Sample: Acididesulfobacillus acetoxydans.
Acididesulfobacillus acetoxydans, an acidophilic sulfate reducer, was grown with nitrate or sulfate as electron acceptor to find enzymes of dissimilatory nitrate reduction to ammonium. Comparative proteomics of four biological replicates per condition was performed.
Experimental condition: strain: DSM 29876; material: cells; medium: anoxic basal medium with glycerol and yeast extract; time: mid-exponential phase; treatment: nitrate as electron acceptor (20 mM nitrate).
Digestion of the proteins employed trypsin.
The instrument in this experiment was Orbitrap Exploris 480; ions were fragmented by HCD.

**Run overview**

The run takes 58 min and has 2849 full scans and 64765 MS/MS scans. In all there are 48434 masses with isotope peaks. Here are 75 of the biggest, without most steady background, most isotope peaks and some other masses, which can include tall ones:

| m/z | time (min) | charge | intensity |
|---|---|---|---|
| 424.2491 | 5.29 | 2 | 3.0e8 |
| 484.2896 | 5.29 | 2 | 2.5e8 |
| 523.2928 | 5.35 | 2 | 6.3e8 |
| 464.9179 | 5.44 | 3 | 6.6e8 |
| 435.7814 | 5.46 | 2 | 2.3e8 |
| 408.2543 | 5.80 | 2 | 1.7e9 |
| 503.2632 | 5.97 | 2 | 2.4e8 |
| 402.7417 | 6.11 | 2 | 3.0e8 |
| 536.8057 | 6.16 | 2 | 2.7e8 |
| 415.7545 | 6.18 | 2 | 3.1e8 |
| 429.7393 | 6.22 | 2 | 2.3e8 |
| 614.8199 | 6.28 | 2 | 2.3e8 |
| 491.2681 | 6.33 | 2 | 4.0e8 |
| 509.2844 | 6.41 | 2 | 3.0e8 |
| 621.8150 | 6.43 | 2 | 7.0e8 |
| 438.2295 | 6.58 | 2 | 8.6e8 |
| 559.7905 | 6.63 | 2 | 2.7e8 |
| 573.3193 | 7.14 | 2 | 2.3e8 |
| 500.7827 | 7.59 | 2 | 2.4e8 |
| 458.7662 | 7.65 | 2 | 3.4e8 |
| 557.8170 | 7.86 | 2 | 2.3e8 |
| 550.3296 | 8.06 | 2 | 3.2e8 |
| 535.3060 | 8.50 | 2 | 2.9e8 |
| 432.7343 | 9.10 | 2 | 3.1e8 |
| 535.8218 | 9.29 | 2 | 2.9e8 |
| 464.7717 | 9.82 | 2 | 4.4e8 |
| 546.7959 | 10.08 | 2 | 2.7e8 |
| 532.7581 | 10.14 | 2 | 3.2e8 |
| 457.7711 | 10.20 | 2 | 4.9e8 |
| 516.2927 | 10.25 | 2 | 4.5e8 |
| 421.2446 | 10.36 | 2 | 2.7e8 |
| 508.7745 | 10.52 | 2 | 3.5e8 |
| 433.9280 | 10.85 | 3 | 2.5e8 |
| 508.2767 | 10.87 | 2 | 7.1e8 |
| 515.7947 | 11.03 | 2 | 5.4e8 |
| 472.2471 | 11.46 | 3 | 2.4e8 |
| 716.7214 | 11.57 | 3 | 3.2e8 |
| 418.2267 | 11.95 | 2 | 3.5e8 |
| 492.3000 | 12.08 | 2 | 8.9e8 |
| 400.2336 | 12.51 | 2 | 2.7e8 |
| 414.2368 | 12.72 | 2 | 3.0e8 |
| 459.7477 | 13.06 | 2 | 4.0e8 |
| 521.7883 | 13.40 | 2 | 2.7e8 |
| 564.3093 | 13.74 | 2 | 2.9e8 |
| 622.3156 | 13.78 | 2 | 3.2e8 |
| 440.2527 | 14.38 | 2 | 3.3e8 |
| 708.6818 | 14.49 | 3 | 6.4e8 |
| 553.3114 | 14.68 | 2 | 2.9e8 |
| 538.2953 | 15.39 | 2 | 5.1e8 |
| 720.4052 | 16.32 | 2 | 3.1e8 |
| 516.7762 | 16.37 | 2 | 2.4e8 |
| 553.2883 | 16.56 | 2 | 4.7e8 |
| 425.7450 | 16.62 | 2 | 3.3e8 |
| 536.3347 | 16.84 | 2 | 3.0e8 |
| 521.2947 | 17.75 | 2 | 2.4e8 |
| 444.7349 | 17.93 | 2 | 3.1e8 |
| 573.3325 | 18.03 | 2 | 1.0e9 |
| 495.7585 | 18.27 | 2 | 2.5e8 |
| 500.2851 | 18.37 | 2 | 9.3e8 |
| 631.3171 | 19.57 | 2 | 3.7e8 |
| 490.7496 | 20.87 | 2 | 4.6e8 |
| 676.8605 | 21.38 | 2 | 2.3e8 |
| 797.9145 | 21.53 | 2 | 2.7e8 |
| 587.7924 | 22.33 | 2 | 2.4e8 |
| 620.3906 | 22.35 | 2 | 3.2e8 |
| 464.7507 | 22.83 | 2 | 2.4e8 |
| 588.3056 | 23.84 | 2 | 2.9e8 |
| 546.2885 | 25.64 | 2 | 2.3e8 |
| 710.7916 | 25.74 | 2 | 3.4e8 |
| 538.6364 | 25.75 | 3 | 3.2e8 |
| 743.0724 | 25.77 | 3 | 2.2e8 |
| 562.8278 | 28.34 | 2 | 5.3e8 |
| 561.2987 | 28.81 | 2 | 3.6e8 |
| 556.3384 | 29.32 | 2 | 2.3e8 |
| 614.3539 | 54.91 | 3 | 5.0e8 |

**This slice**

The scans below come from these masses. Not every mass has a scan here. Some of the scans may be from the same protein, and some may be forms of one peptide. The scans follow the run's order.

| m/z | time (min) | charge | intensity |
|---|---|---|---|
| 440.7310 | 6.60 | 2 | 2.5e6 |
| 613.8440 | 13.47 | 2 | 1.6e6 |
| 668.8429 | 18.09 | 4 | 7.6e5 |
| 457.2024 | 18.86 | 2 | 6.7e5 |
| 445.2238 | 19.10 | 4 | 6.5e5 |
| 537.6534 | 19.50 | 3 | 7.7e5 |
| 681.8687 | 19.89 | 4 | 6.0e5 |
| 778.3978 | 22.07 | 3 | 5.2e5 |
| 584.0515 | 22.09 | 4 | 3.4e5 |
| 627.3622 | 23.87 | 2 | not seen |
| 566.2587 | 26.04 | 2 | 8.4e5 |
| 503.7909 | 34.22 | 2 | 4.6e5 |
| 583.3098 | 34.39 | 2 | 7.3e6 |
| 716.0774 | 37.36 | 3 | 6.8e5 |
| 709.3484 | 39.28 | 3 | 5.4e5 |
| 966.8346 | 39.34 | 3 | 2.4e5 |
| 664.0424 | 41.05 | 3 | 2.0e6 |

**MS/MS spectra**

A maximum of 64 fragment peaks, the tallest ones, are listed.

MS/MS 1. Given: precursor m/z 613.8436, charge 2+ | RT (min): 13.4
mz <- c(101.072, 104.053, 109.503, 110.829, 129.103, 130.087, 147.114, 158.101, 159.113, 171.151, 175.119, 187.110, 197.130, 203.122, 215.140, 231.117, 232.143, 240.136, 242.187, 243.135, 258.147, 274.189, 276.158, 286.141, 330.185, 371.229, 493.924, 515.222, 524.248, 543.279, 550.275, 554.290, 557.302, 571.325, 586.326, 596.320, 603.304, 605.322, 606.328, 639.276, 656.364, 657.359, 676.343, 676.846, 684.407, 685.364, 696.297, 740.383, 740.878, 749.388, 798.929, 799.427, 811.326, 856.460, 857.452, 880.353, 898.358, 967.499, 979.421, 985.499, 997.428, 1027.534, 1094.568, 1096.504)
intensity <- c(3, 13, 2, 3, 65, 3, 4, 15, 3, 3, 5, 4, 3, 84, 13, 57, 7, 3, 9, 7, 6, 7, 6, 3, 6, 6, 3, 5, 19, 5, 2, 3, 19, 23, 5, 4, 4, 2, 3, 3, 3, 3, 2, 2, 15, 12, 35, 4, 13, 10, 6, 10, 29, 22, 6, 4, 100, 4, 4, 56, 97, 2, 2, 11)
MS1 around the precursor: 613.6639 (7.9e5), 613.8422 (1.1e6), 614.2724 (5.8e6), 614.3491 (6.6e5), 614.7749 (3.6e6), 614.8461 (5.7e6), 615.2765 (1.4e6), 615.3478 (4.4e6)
Interpreted peaks:
175.119,y1+
274.189,y2+
571.325,y5+
684.407,y6+
799.427,y7+
856.460,y8+
985.499,y9+
557.302,y10++
242.187,b2+
371.229,b3+
543.279,b5+
656.364,b6+
554.290,y5-NH3+
286.141,internal-GDI
Leading candidate: LKEGDIPAEVR, very strong, 99%
Probable second peptide in the scan: MVVSDGDYEGR (2+, m/z 614.27): b2+ 231.117, y2+ 232.143, b3+ 330.185, y4+ 524.248, y5+ 639.276, y6+ 696.297, y7+ 811.326, y8+ 898.358, y9+ 997.428

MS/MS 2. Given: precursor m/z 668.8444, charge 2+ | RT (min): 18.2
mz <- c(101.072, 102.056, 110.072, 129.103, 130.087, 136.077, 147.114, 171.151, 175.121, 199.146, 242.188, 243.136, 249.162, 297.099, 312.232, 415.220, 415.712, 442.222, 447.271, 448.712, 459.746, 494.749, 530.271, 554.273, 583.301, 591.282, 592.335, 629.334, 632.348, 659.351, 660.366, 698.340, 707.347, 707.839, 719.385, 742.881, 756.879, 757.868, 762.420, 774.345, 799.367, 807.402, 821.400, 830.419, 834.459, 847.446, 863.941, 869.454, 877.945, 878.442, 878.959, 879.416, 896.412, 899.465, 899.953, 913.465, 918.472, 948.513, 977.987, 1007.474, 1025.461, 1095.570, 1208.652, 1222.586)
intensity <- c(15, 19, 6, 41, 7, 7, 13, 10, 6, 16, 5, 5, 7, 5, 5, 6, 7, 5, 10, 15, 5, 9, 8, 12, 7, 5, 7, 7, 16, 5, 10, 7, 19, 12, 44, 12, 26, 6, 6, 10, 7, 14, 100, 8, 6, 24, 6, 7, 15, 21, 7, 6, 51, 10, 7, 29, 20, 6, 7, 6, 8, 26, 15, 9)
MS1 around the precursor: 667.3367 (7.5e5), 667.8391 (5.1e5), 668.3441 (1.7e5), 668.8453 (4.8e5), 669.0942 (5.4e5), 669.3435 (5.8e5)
Interpreted peaks:
175.121,y1+
799.367,y6+
896.412,y7+
448.712,y7++
1025.461,y8+
199.146,b2+
312.232,b3+
878.442,b8-H2O+
171.151,a2+
102.056,Imm-E
110.072,Imm-H
Leading candidate: VVLEPM[+15.9949]NPHER, strong, 95%
Probable second peptide in the scan: NGRTETDGRPELSVEIAQSGQSGRK (4+, m/z 668.84): y1+ 147.114, y4+ 447.271, y7+ 719.385, b7+ 774.345, y8+ 847.446

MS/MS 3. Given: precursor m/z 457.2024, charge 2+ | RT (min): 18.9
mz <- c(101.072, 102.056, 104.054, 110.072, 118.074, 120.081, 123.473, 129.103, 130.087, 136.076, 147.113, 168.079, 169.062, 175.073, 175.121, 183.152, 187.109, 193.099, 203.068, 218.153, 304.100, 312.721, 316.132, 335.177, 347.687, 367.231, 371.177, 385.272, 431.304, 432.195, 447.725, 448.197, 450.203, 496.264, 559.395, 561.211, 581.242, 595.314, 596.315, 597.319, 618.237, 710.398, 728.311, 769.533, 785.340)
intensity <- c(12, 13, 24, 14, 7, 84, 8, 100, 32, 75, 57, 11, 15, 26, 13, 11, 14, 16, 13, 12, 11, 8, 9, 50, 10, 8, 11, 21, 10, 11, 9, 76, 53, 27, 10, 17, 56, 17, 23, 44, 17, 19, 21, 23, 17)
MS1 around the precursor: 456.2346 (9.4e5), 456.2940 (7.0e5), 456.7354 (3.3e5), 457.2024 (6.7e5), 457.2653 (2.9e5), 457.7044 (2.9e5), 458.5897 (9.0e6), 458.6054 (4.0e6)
Interpreted peaks:
147.113,y1+
335.177,y3+
450.203,y4+
581.242,y5+
728.311,y6+
785.340,y7+
129.103,y1-H2O+
130.087,y1-NH3+
432.195,y4-H2O+
168.079,b2-H2O+
169.062,b2-NH3+
316.132,b3-NH3+
561.211,b5-H2O+
618.237,b6-H2O+
101.072,a1+
448.197,p-H2O++
104.054,Imm-M
120.081,Imm-F
Leading candidate: QGFMDGMK, very strong, 99%

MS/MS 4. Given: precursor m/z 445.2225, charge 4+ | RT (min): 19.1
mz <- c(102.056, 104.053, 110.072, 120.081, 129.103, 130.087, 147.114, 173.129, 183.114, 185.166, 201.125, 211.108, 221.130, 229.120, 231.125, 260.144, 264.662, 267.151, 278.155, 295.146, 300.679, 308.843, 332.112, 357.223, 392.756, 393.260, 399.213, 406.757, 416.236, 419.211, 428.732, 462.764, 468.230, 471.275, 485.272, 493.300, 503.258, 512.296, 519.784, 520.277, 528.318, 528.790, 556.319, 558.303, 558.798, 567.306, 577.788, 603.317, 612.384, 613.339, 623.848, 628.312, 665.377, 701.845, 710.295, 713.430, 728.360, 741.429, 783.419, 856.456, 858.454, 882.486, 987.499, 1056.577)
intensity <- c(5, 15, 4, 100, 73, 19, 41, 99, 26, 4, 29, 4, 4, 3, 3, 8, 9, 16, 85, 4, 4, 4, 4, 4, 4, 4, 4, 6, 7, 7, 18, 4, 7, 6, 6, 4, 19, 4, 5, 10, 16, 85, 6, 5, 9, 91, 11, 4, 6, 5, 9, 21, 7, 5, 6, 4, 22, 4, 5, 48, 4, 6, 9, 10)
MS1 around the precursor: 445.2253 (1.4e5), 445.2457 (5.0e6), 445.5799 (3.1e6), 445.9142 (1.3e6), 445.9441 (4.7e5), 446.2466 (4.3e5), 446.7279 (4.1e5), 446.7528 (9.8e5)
Interpreted peaks:
147.114,y1+
528.318,y5+
264.662,y5++
665.377,y6+
462.764,y8++
308.843,y8+++
520.277,y9++
577.788,y10++
628.312,y11++
419.211,y11+++
701.845,y12++
468.230,y12+++
229.120,b2+
129.103,y1-H2O+
130.087,y1-NH3+
211.108,b2-H2O+
102.056,a1+
201.125,a2+
332.112,internal-TDD
104.053,Imm-M
110.072,Imm-H
120.081,Imm-F
Leading candidate: EVFFTDDMKHPGVQK, very strong, 99%
Probable second peptide in the scan: KVIIVGDVLHSR (3+, m/z 445.94): y3+ 399.213, y4+ 512.296, y7+ 783.419, y8+ 882.486

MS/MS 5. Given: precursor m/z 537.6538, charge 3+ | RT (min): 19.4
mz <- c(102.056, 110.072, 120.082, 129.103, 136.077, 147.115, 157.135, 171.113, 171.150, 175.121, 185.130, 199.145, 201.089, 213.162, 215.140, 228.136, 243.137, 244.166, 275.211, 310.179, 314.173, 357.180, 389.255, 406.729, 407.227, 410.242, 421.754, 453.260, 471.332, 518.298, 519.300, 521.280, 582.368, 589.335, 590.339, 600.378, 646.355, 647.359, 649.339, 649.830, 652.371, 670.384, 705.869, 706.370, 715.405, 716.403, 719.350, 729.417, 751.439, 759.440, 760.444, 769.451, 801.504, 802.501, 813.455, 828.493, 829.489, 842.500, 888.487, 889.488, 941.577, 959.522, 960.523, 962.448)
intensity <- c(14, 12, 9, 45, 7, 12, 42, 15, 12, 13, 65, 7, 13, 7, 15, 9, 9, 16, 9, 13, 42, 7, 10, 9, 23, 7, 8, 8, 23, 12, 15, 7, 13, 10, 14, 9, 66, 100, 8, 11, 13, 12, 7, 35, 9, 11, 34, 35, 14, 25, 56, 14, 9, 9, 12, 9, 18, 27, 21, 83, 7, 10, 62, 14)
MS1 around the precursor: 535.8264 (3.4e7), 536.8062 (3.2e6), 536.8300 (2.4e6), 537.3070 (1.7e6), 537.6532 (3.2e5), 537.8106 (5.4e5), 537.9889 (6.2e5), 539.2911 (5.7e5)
Interpreted peaks:
147.115,y1+
275.211,y2+
471.332,y4+
600.378,y5+
729.417,y6+
842.500,y7+
421.754,y7++
941.577,y8+
670.384,b6+
769.451,b7+
129.103,y1-H2O+
582.368,y5-H2O+
410.242,b4-H2O+
652.371,b6-H2O+
751.439,b7-H2O+
102.056,a1+
Leading candidate: EKAVIEVLEEPVKK, very strong, 98%
Probable second peptide in the scan: IAELGAEITR (2+, m/z 536.81): y1+ 175.121, b2+ 185.130, b3+ 314.173, y3+ 389.255, y4+ 518.298, y5+ 589.335, y6+ 646.355, y7+ 759.440, y8+ 888.487, y9+ 959.522

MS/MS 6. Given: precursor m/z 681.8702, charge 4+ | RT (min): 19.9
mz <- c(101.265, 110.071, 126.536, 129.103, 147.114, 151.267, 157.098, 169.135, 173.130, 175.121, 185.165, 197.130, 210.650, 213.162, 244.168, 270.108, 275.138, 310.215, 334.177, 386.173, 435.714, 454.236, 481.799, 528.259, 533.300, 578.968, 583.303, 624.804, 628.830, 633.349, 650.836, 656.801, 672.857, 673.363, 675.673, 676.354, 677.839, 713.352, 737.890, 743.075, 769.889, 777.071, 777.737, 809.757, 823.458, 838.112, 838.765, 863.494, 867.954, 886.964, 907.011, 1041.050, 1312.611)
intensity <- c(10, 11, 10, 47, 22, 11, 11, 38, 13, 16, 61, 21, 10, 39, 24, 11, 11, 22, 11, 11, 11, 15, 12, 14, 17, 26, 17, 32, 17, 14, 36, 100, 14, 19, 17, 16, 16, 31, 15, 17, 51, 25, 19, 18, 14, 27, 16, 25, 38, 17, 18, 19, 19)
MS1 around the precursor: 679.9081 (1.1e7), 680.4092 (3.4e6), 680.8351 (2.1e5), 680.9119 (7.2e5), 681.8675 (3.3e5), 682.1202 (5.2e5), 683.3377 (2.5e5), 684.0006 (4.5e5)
Interpreted peaks:
147.114,y1+
528.259,y4+
435.714,y7++
1312.611,y11+
656.801,y11++
713.352,y12++
769.889,y13++
867.954,y15++
578.968,y15+++
838.112,y23+++
628.830,y23++++
213.162,b2+
129.103,y1-H2O+
624.804,y11-CH4SO++
737.890,y13-CH4SO++
185.165,a2+
310.215,internal-PVL
110.071,Imm-H
Leading candidate: LVSPHGGKLTPVLLPESERADYM[+15.9949]AK, strong, 90%

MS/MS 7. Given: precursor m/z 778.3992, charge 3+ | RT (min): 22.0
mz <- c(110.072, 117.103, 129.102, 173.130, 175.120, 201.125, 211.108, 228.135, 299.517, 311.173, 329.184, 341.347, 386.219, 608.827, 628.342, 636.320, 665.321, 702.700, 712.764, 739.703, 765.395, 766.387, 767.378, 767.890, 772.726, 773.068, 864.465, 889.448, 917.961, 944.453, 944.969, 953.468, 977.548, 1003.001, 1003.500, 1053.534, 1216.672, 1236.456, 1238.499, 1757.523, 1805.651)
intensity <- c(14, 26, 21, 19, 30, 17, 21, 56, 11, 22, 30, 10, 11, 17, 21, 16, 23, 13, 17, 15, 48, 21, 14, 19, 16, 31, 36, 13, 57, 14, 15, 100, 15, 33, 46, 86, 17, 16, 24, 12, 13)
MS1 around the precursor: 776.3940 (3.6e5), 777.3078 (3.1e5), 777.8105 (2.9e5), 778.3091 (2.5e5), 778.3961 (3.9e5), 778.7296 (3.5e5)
Interpreted peaks:
175.120,y1+
386.219,y3+
628.342,y5+
765.395,y6+
864.465,y7+
977.548,y8+
767.890,y13++
889.448,y15++
917.961,y16++
953.468,y17++
1003.001,y18++
1053.534,y19++
228.135,b2+
329.184,b3+
1003.500,b10+
944.453,y17-H2O++
944.969,y17-NH3++
211.108,b2-NH3+
311.173,b3-H2O+
772.726,p-NH3+++
173.130,internal-TV-CO
201.125,internal-TV
110.072,Imm-H
Leading candidate: VQTVAGNEGFDTHIVHLENPR, very strong, 99%

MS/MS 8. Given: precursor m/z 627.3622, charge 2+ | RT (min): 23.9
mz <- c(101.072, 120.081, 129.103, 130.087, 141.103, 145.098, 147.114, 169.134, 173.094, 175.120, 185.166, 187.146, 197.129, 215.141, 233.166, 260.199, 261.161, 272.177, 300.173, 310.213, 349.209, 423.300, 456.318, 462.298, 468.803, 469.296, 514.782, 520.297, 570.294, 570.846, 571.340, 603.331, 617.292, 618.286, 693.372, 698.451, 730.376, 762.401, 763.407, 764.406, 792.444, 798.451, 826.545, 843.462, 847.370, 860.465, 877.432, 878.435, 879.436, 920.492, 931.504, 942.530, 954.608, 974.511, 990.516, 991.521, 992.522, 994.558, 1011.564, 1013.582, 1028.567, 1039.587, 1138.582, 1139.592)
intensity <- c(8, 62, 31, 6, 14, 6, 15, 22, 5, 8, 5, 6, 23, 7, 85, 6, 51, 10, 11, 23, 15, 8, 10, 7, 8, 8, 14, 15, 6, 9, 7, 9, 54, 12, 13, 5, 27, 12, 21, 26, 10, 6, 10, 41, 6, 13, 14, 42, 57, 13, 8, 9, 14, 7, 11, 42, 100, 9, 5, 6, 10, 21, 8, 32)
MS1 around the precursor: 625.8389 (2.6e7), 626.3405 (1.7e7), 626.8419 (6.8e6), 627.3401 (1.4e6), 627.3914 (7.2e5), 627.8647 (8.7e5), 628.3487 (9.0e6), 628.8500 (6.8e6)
Interpreted peaks:
175.120,y1+
617.292,y5+
730.376,y6+
843.462,y7+
942.530,y8+
1039.587,y9+
520.297,y9++
215.141,b2+
197.129,b2-H2O+
187.146,a2+
Leading candidate: LTPVLLPESER, very strong, 99%
Probable second peptide in the scan: IFLDGQDITTK (2+, m/z 625.84): y1+ 147.114, b2+ 261.161, y3+ 349.209, y4+ 462.298, y7+ 762.401, y8+ 877.432, y9+ 990.516

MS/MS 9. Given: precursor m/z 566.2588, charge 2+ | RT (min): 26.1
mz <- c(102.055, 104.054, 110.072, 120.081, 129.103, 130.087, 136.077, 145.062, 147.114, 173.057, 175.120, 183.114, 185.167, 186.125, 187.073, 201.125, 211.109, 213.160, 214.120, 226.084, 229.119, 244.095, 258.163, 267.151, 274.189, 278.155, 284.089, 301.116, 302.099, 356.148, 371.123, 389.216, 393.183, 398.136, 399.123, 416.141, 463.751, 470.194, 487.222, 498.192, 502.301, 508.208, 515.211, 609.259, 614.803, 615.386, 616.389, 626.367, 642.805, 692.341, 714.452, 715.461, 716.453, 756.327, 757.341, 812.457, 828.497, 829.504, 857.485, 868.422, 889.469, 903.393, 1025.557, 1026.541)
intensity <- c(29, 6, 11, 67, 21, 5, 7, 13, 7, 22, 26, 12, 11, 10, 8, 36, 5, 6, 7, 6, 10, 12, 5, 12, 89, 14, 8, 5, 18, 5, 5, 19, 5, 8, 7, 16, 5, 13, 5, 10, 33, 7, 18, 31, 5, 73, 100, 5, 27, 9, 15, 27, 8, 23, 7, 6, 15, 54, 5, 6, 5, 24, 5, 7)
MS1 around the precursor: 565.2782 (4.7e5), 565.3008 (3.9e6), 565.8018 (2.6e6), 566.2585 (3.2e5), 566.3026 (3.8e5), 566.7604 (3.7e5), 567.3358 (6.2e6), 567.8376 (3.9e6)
Interpreted peaks:
147.114,y1+
278.155,y2+
393.183,y3+
508.208,y4+
609.259,y5+
756.327,y6+
903.393,y7+
229.119,b2+
129.103,y1-H2O+
130.087,y1-NH3+
211.109,b2-H2O+
102.055,a1+
201.125,a2+
104.054,Imm-M
120.081,Imm-F
Leading candidate: EVFFTDDMK, very strong, 99%
Probable second peptide in the scan: DGENVLLDVR (2+, m/z 565.30): b2+ 173.057, y1+ 175.120, y2+ 274.189, b3+ 302.099, y3+ 389.216, b4+ 416.141, y4+ 502.301, b5+ 515.211, y5+ 615.386, y6+ 714.452, y7+ 828.497

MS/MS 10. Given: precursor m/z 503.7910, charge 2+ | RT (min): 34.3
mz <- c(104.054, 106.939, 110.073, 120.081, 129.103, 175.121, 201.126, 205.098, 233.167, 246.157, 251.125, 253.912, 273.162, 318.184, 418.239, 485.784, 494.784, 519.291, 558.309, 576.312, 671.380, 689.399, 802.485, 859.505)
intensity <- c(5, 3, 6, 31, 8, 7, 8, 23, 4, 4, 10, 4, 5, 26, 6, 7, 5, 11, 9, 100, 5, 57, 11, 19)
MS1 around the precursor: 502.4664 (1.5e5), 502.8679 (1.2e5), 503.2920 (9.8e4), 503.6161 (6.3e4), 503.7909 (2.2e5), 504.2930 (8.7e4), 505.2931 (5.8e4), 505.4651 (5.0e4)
Interpreted peaks:
175.121,y1+
246.157,y2+
418.239,y4+
519.291,y5+
576.312,y6+
689.399,y7+
802.485,y8+
859.505,y9+
205.098,b2+
318.184,b3+
558.309,y6-H2O+
671.380,y7-H2O+
494.784,p-H2O++
120.081,Imm-F
Leading candidate: FGLLGTTAAR, very strong, 99%

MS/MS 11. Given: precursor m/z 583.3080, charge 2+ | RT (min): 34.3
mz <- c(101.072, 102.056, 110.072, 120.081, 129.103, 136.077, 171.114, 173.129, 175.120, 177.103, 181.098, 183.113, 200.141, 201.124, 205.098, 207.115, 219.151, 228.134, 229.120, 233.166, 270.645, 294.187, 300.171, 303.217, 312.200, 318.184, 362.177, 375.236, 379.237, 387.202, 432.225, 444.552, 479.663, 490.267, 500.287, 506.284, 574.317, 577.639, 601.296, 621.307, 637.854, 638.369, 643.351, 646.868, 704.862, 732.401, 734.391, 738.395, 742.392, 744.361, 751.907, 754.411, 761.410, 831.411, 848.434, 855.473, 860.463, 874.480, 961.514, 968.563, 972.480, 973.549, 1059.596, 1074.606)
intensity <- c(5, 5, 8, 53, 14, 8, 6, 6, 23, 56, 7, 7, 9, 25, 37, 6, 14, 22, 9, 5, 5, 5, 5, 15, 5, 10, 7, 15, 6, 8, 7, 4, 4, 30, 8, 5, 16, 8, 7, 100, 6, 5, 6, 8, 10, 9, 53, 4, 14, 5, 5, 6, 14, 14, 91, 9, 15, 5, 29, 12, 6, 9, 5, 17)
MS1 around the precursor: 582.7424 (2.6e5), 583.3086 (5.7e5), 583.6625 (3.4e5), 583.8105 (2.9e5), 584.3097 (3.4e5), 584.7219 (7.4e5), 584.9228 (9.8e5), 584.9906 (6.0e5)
Interpreted peaks:
175.120,y1+
375.236,y3+
490.267,y4+
621.307,y5+
734.391,y6+
848.434,y7+
961.514,y8+
205.098,b2+
318.184,b3+
432.225,b4+
831.411,y7-NH3+
300.171,b3-H2O+
177.103,a2+
173.129,internal-TV-CO
183.113,internal-TV-H2O
200.141,internal-LN-CO
201.124,internal-TV
228.134,internal-LN
120.081,Imm-F
Leading candidate: GFLNIMDTVR, very strong, 99%

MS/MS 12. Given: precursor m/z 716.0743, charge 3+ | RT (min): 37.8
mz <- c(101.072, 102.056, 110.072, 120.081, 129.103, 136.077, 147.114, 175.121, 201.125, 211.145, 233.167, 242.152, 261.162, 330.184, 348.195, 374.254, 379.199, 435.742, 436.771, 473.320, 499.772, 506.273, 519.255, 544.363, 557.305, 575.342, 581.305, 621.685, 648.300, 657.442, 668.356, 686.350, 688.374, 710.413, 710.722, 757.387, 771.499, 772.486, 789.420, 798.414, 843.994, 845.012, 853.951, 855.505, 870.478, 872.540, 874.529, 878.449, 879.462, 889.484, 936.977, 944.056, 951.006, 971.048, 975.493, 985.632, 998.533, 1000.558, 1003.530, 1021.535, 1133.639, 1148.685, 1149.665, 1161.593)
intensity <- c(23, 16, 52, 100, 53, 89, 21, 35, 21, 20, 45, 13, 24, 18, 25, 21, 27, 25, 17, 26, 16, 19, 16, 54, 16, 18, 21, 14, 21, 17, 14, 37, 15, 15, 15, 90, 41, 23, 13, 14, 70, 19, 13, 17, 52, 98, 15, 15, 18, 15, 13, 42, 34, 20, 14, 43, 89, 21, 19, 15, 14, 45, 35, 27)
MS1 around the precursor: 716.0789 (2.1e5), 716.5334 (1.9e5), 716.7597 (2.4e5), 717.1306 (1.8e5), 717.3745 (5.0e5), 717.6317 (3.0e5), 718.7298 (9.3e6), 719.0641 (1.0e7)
Interpreted peaks:
175.121,y1+
374.254,y3+
473.320,y4+
544.363,y5+
657.442,y6+
771.499,y7+
872.540,y8+
436.771,y8++
985.632,y9+
1148.685,y10+
557.305,b5+
686.350,b6+
757.387,b7+
379.199,b7++
870.478,b8+
435.742,b8++
998.533,b9+
499.772,b9++
1161.593,b10+
581.305,b10++
688.374,b12++
855.505,y8-NH3+
710.413,p-NH3+++
242.152,internal-LQ
101.072,Imm-Q
102.056,Imm-E
136.077,Imm-Y
Leading candidate: RGETLEALQYLTNLAVAKR, very strong, 99%

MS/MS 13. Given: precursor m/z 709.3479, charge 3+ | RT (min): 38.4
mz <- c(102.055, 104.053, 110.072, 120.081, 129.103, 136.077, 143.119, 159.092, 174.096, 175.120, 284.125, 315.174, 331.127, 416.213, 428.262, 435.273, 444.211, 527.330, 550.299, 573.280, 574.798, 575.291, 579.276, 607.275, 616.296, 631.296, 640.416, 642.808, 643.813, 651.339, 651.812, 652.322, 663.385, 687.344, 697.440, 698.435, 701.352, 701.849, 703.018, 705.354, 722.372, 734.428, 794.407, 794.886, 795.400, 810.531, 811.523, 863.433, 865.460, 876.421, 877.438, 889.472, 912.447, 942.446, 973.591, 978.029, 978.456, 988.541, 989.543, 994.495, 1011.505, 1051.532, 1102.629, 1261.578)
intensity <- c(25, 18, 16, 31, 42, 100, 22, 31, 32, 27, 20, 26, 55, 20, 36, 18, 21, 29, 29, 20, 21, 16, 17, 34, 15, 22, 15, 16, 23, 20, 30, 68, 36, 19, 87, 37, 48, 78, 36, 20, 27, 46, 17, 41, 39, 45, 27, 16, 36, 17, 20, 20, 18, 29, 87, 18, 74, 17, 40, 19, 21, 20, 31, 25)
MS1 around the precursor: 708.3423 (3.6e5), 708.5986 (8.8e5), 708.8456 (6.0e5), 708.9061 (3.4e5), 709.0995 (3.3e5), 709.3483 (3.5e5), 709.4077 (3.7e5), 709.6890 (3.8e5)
Interpreted peaks:
175.120,y1+
435.273,y3+
550.299,y4+
663.385,y5+
734.428,y6+
865.460,y7+
994.495,y8+
1051.532,y9+
574.798,y10++
863.433,b7+
978.456,b8+
1261.578,b11+
631.296,b11++
120.081,b2-NH3++
284.125,internal-PGE
102.055,Imm-E
104.053,Imm-M
136.077,Imm-Y
Leading candidate: VRISYEDDPGEMALDFIR, very strong, 99%

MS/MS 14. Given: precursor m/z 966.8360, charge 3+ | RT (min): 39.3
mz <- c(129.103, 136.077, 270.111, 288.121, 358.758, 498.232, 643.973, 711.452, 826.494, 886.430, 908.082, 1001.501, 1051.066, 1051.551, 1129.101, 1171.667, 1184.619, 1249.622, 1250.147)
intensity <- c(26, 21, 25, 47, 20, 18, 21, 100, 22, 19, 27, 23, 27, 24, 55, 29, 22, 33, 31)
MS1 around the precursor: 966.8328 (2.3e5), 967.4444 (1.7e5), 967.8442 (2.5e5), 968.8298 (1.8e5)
Interpreted peaks:
711.452,y6+
826.494,y7+
1171.667,y10+
1249.622,y22++
288.121,b3+
270.111,b3-H2O+
498.232,b5-NH3+
136.077,Imm-Y
Leading candidate: ATDLNQGVVYGLHTEETLMDPVLLNR, weak, 60%

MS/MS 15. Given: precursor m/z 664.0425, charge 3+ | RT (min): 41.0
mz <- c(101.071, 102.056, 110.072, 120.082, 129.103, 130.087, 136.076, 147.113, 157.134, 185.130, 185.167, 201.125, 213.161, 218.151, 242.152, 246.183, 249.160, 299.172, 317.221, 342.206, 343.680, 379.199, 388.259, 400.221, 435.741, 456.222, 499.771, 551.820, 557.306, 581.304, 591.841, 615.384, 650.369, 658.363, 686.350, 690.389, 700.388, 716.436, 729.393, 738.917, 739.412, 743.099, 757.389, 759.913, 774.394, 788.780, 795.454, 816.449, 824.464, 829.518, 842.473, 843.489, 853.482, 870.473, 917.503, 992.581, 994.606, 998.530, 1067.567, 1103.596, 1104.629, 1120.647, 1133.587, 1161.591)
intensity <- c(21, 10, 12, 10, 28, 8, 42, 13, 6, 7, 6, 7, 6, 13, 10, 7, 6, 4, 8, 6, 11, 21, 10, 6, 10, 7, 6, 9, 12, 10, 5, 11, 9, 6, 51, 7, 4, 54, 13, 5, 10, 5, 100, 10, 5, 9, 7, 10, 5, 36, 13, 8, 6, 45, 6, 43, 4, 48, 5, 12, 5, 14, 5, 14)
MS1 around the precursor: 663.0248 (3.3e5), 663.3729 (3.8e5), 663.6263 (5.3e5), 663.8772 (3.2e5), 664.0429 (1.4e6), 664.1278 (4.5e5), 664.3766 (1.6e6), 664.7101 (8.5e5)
Compared with scan 12, this peptide measures about 156.10 Da lighter. The peaks in common include that scan's b7+, b7++, b8+, b8++, b9+, b9++, b10+ and b10++. Shifted by that mass: that scan's y4+ to 317.221 (y3+ here), y5+ to 388.259 (y4+ here), y8+ to 716.436 (y7+ here), y9+ to 829.518 (y8+ here), y10+ to 992.581 (y9+ here).
Interpreted peaks:
147.113,y1+
218.151,y2+
317.221,y3+
388.259,y4+
615.384,y6+
716.436,y7+
829.518,y8+
992.581,y9+
1120.647,y10+
824.464,y15++
917.503,y17++
557.306,b5+
686.350,b6+
343.680,b6++
757.389,b7+
379.199,b7++
870.473,b8+
435.741,b8++
998.530,b9+
499.771,b9++
1161.591,b10+
581.304,b10++
129.103,y1-H2O+
130.087,y1-NH3+
201.125,y2-NH3+
1103.596,y10-NH3+
551.820,y10-H2O++
729.393,a7+
842.473,a8+
658.363,p-NH3+++
157.134,internal-AL-CO
185.130,internal-AL
242.152,internal-LQ
299.172,internal-NLA
400.221,internal-TNLA
101.071,Imm-Q
102.056,Imm-E
136.076,Imm-Y
Leading candidate: RGETLEALQYLTNLAVAK, very strong, 99%

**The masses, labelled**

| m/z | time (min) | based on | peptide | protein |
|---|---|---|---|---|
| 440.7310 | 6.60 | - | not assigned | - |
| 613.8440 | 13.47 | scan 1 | LKEGDIPAEVR | sat |
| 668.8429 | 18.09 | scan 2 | VVLEPM[+15.9949]NPHER | khpB |
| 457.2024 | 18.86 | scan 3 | QGFMDGMK | Uncharacterized protein (A0A8S0XCH1) |
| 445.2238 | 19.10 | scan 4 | EVFFTDDMKHPGVQK | sat |
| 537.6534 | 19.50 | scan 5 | EKAVIEVLEEPVKK | khpB |
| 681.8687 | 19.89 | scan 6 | LVSPHGGKLTPVLLPESERADYM[+15.9949]AK | sat |
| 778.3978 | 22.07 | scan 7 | VQTVAGNEGFDTHIVHLENPR | NAD dependent epimerase/dehydratase family (A0A8S0W7B4) |
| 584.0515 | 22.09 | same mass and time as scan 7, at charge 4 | VQTVAGNEGFDTHIVHLENPR | NAD dependent epimerase/dehydratase family (A0A8S0W7B4) |
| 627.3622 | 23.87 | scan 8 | LTPVLLPESER | sat |
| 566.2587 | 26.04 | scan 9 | EVFFTDDMK | sat |
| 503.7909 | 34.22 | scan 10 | FGLLGTTAAR | khpB |
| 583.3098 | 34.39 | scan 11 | GFLNIMDTVR | NAD dependent epimerase/dehydratase family (A0A8S0W7B4) |
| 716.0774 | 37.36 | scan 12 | RGETLEALQYLTNLAVAKR | khpB |
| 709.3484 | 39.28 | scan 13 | VRISYEDDPGEMALDFIR | khpB |
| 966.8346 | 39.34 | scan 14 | ATDLNQGVVYGLHTEETLMDPVLLNR (uncertain) | NAD dependent epimerase/dehydratase family (A0A8S0W7B4), if the peptide is right |
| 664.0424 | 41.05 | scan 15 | RGETLEALQYLTNLAVAK | khpB |

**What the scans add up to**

- Scans 1, 4, 6, 8 and 9: 5 peptides of Sulfate adenylyltransferase (sat, A0A8S0WL52). These scans cover residues 5-29, 133-147 and 230-240 of its 390 residues.
- Scans 2, 5, 10, 12, 13 and 15: 6 peptides of RNA-binding protein KhpB (khpB, A0A8S0W1S5). These scans cover residues 27-40, 43-70, 107-125 and 165-175 of its 211 residues.
- Scans 7 and 11: 2 peptides of NAD dependent epimerase/dehydratase family (DEACI_1122, A0A8S0W7B4). These scans cover residues 263-272 and 306-326 of its 382 residues. Scan 14 may belong here too.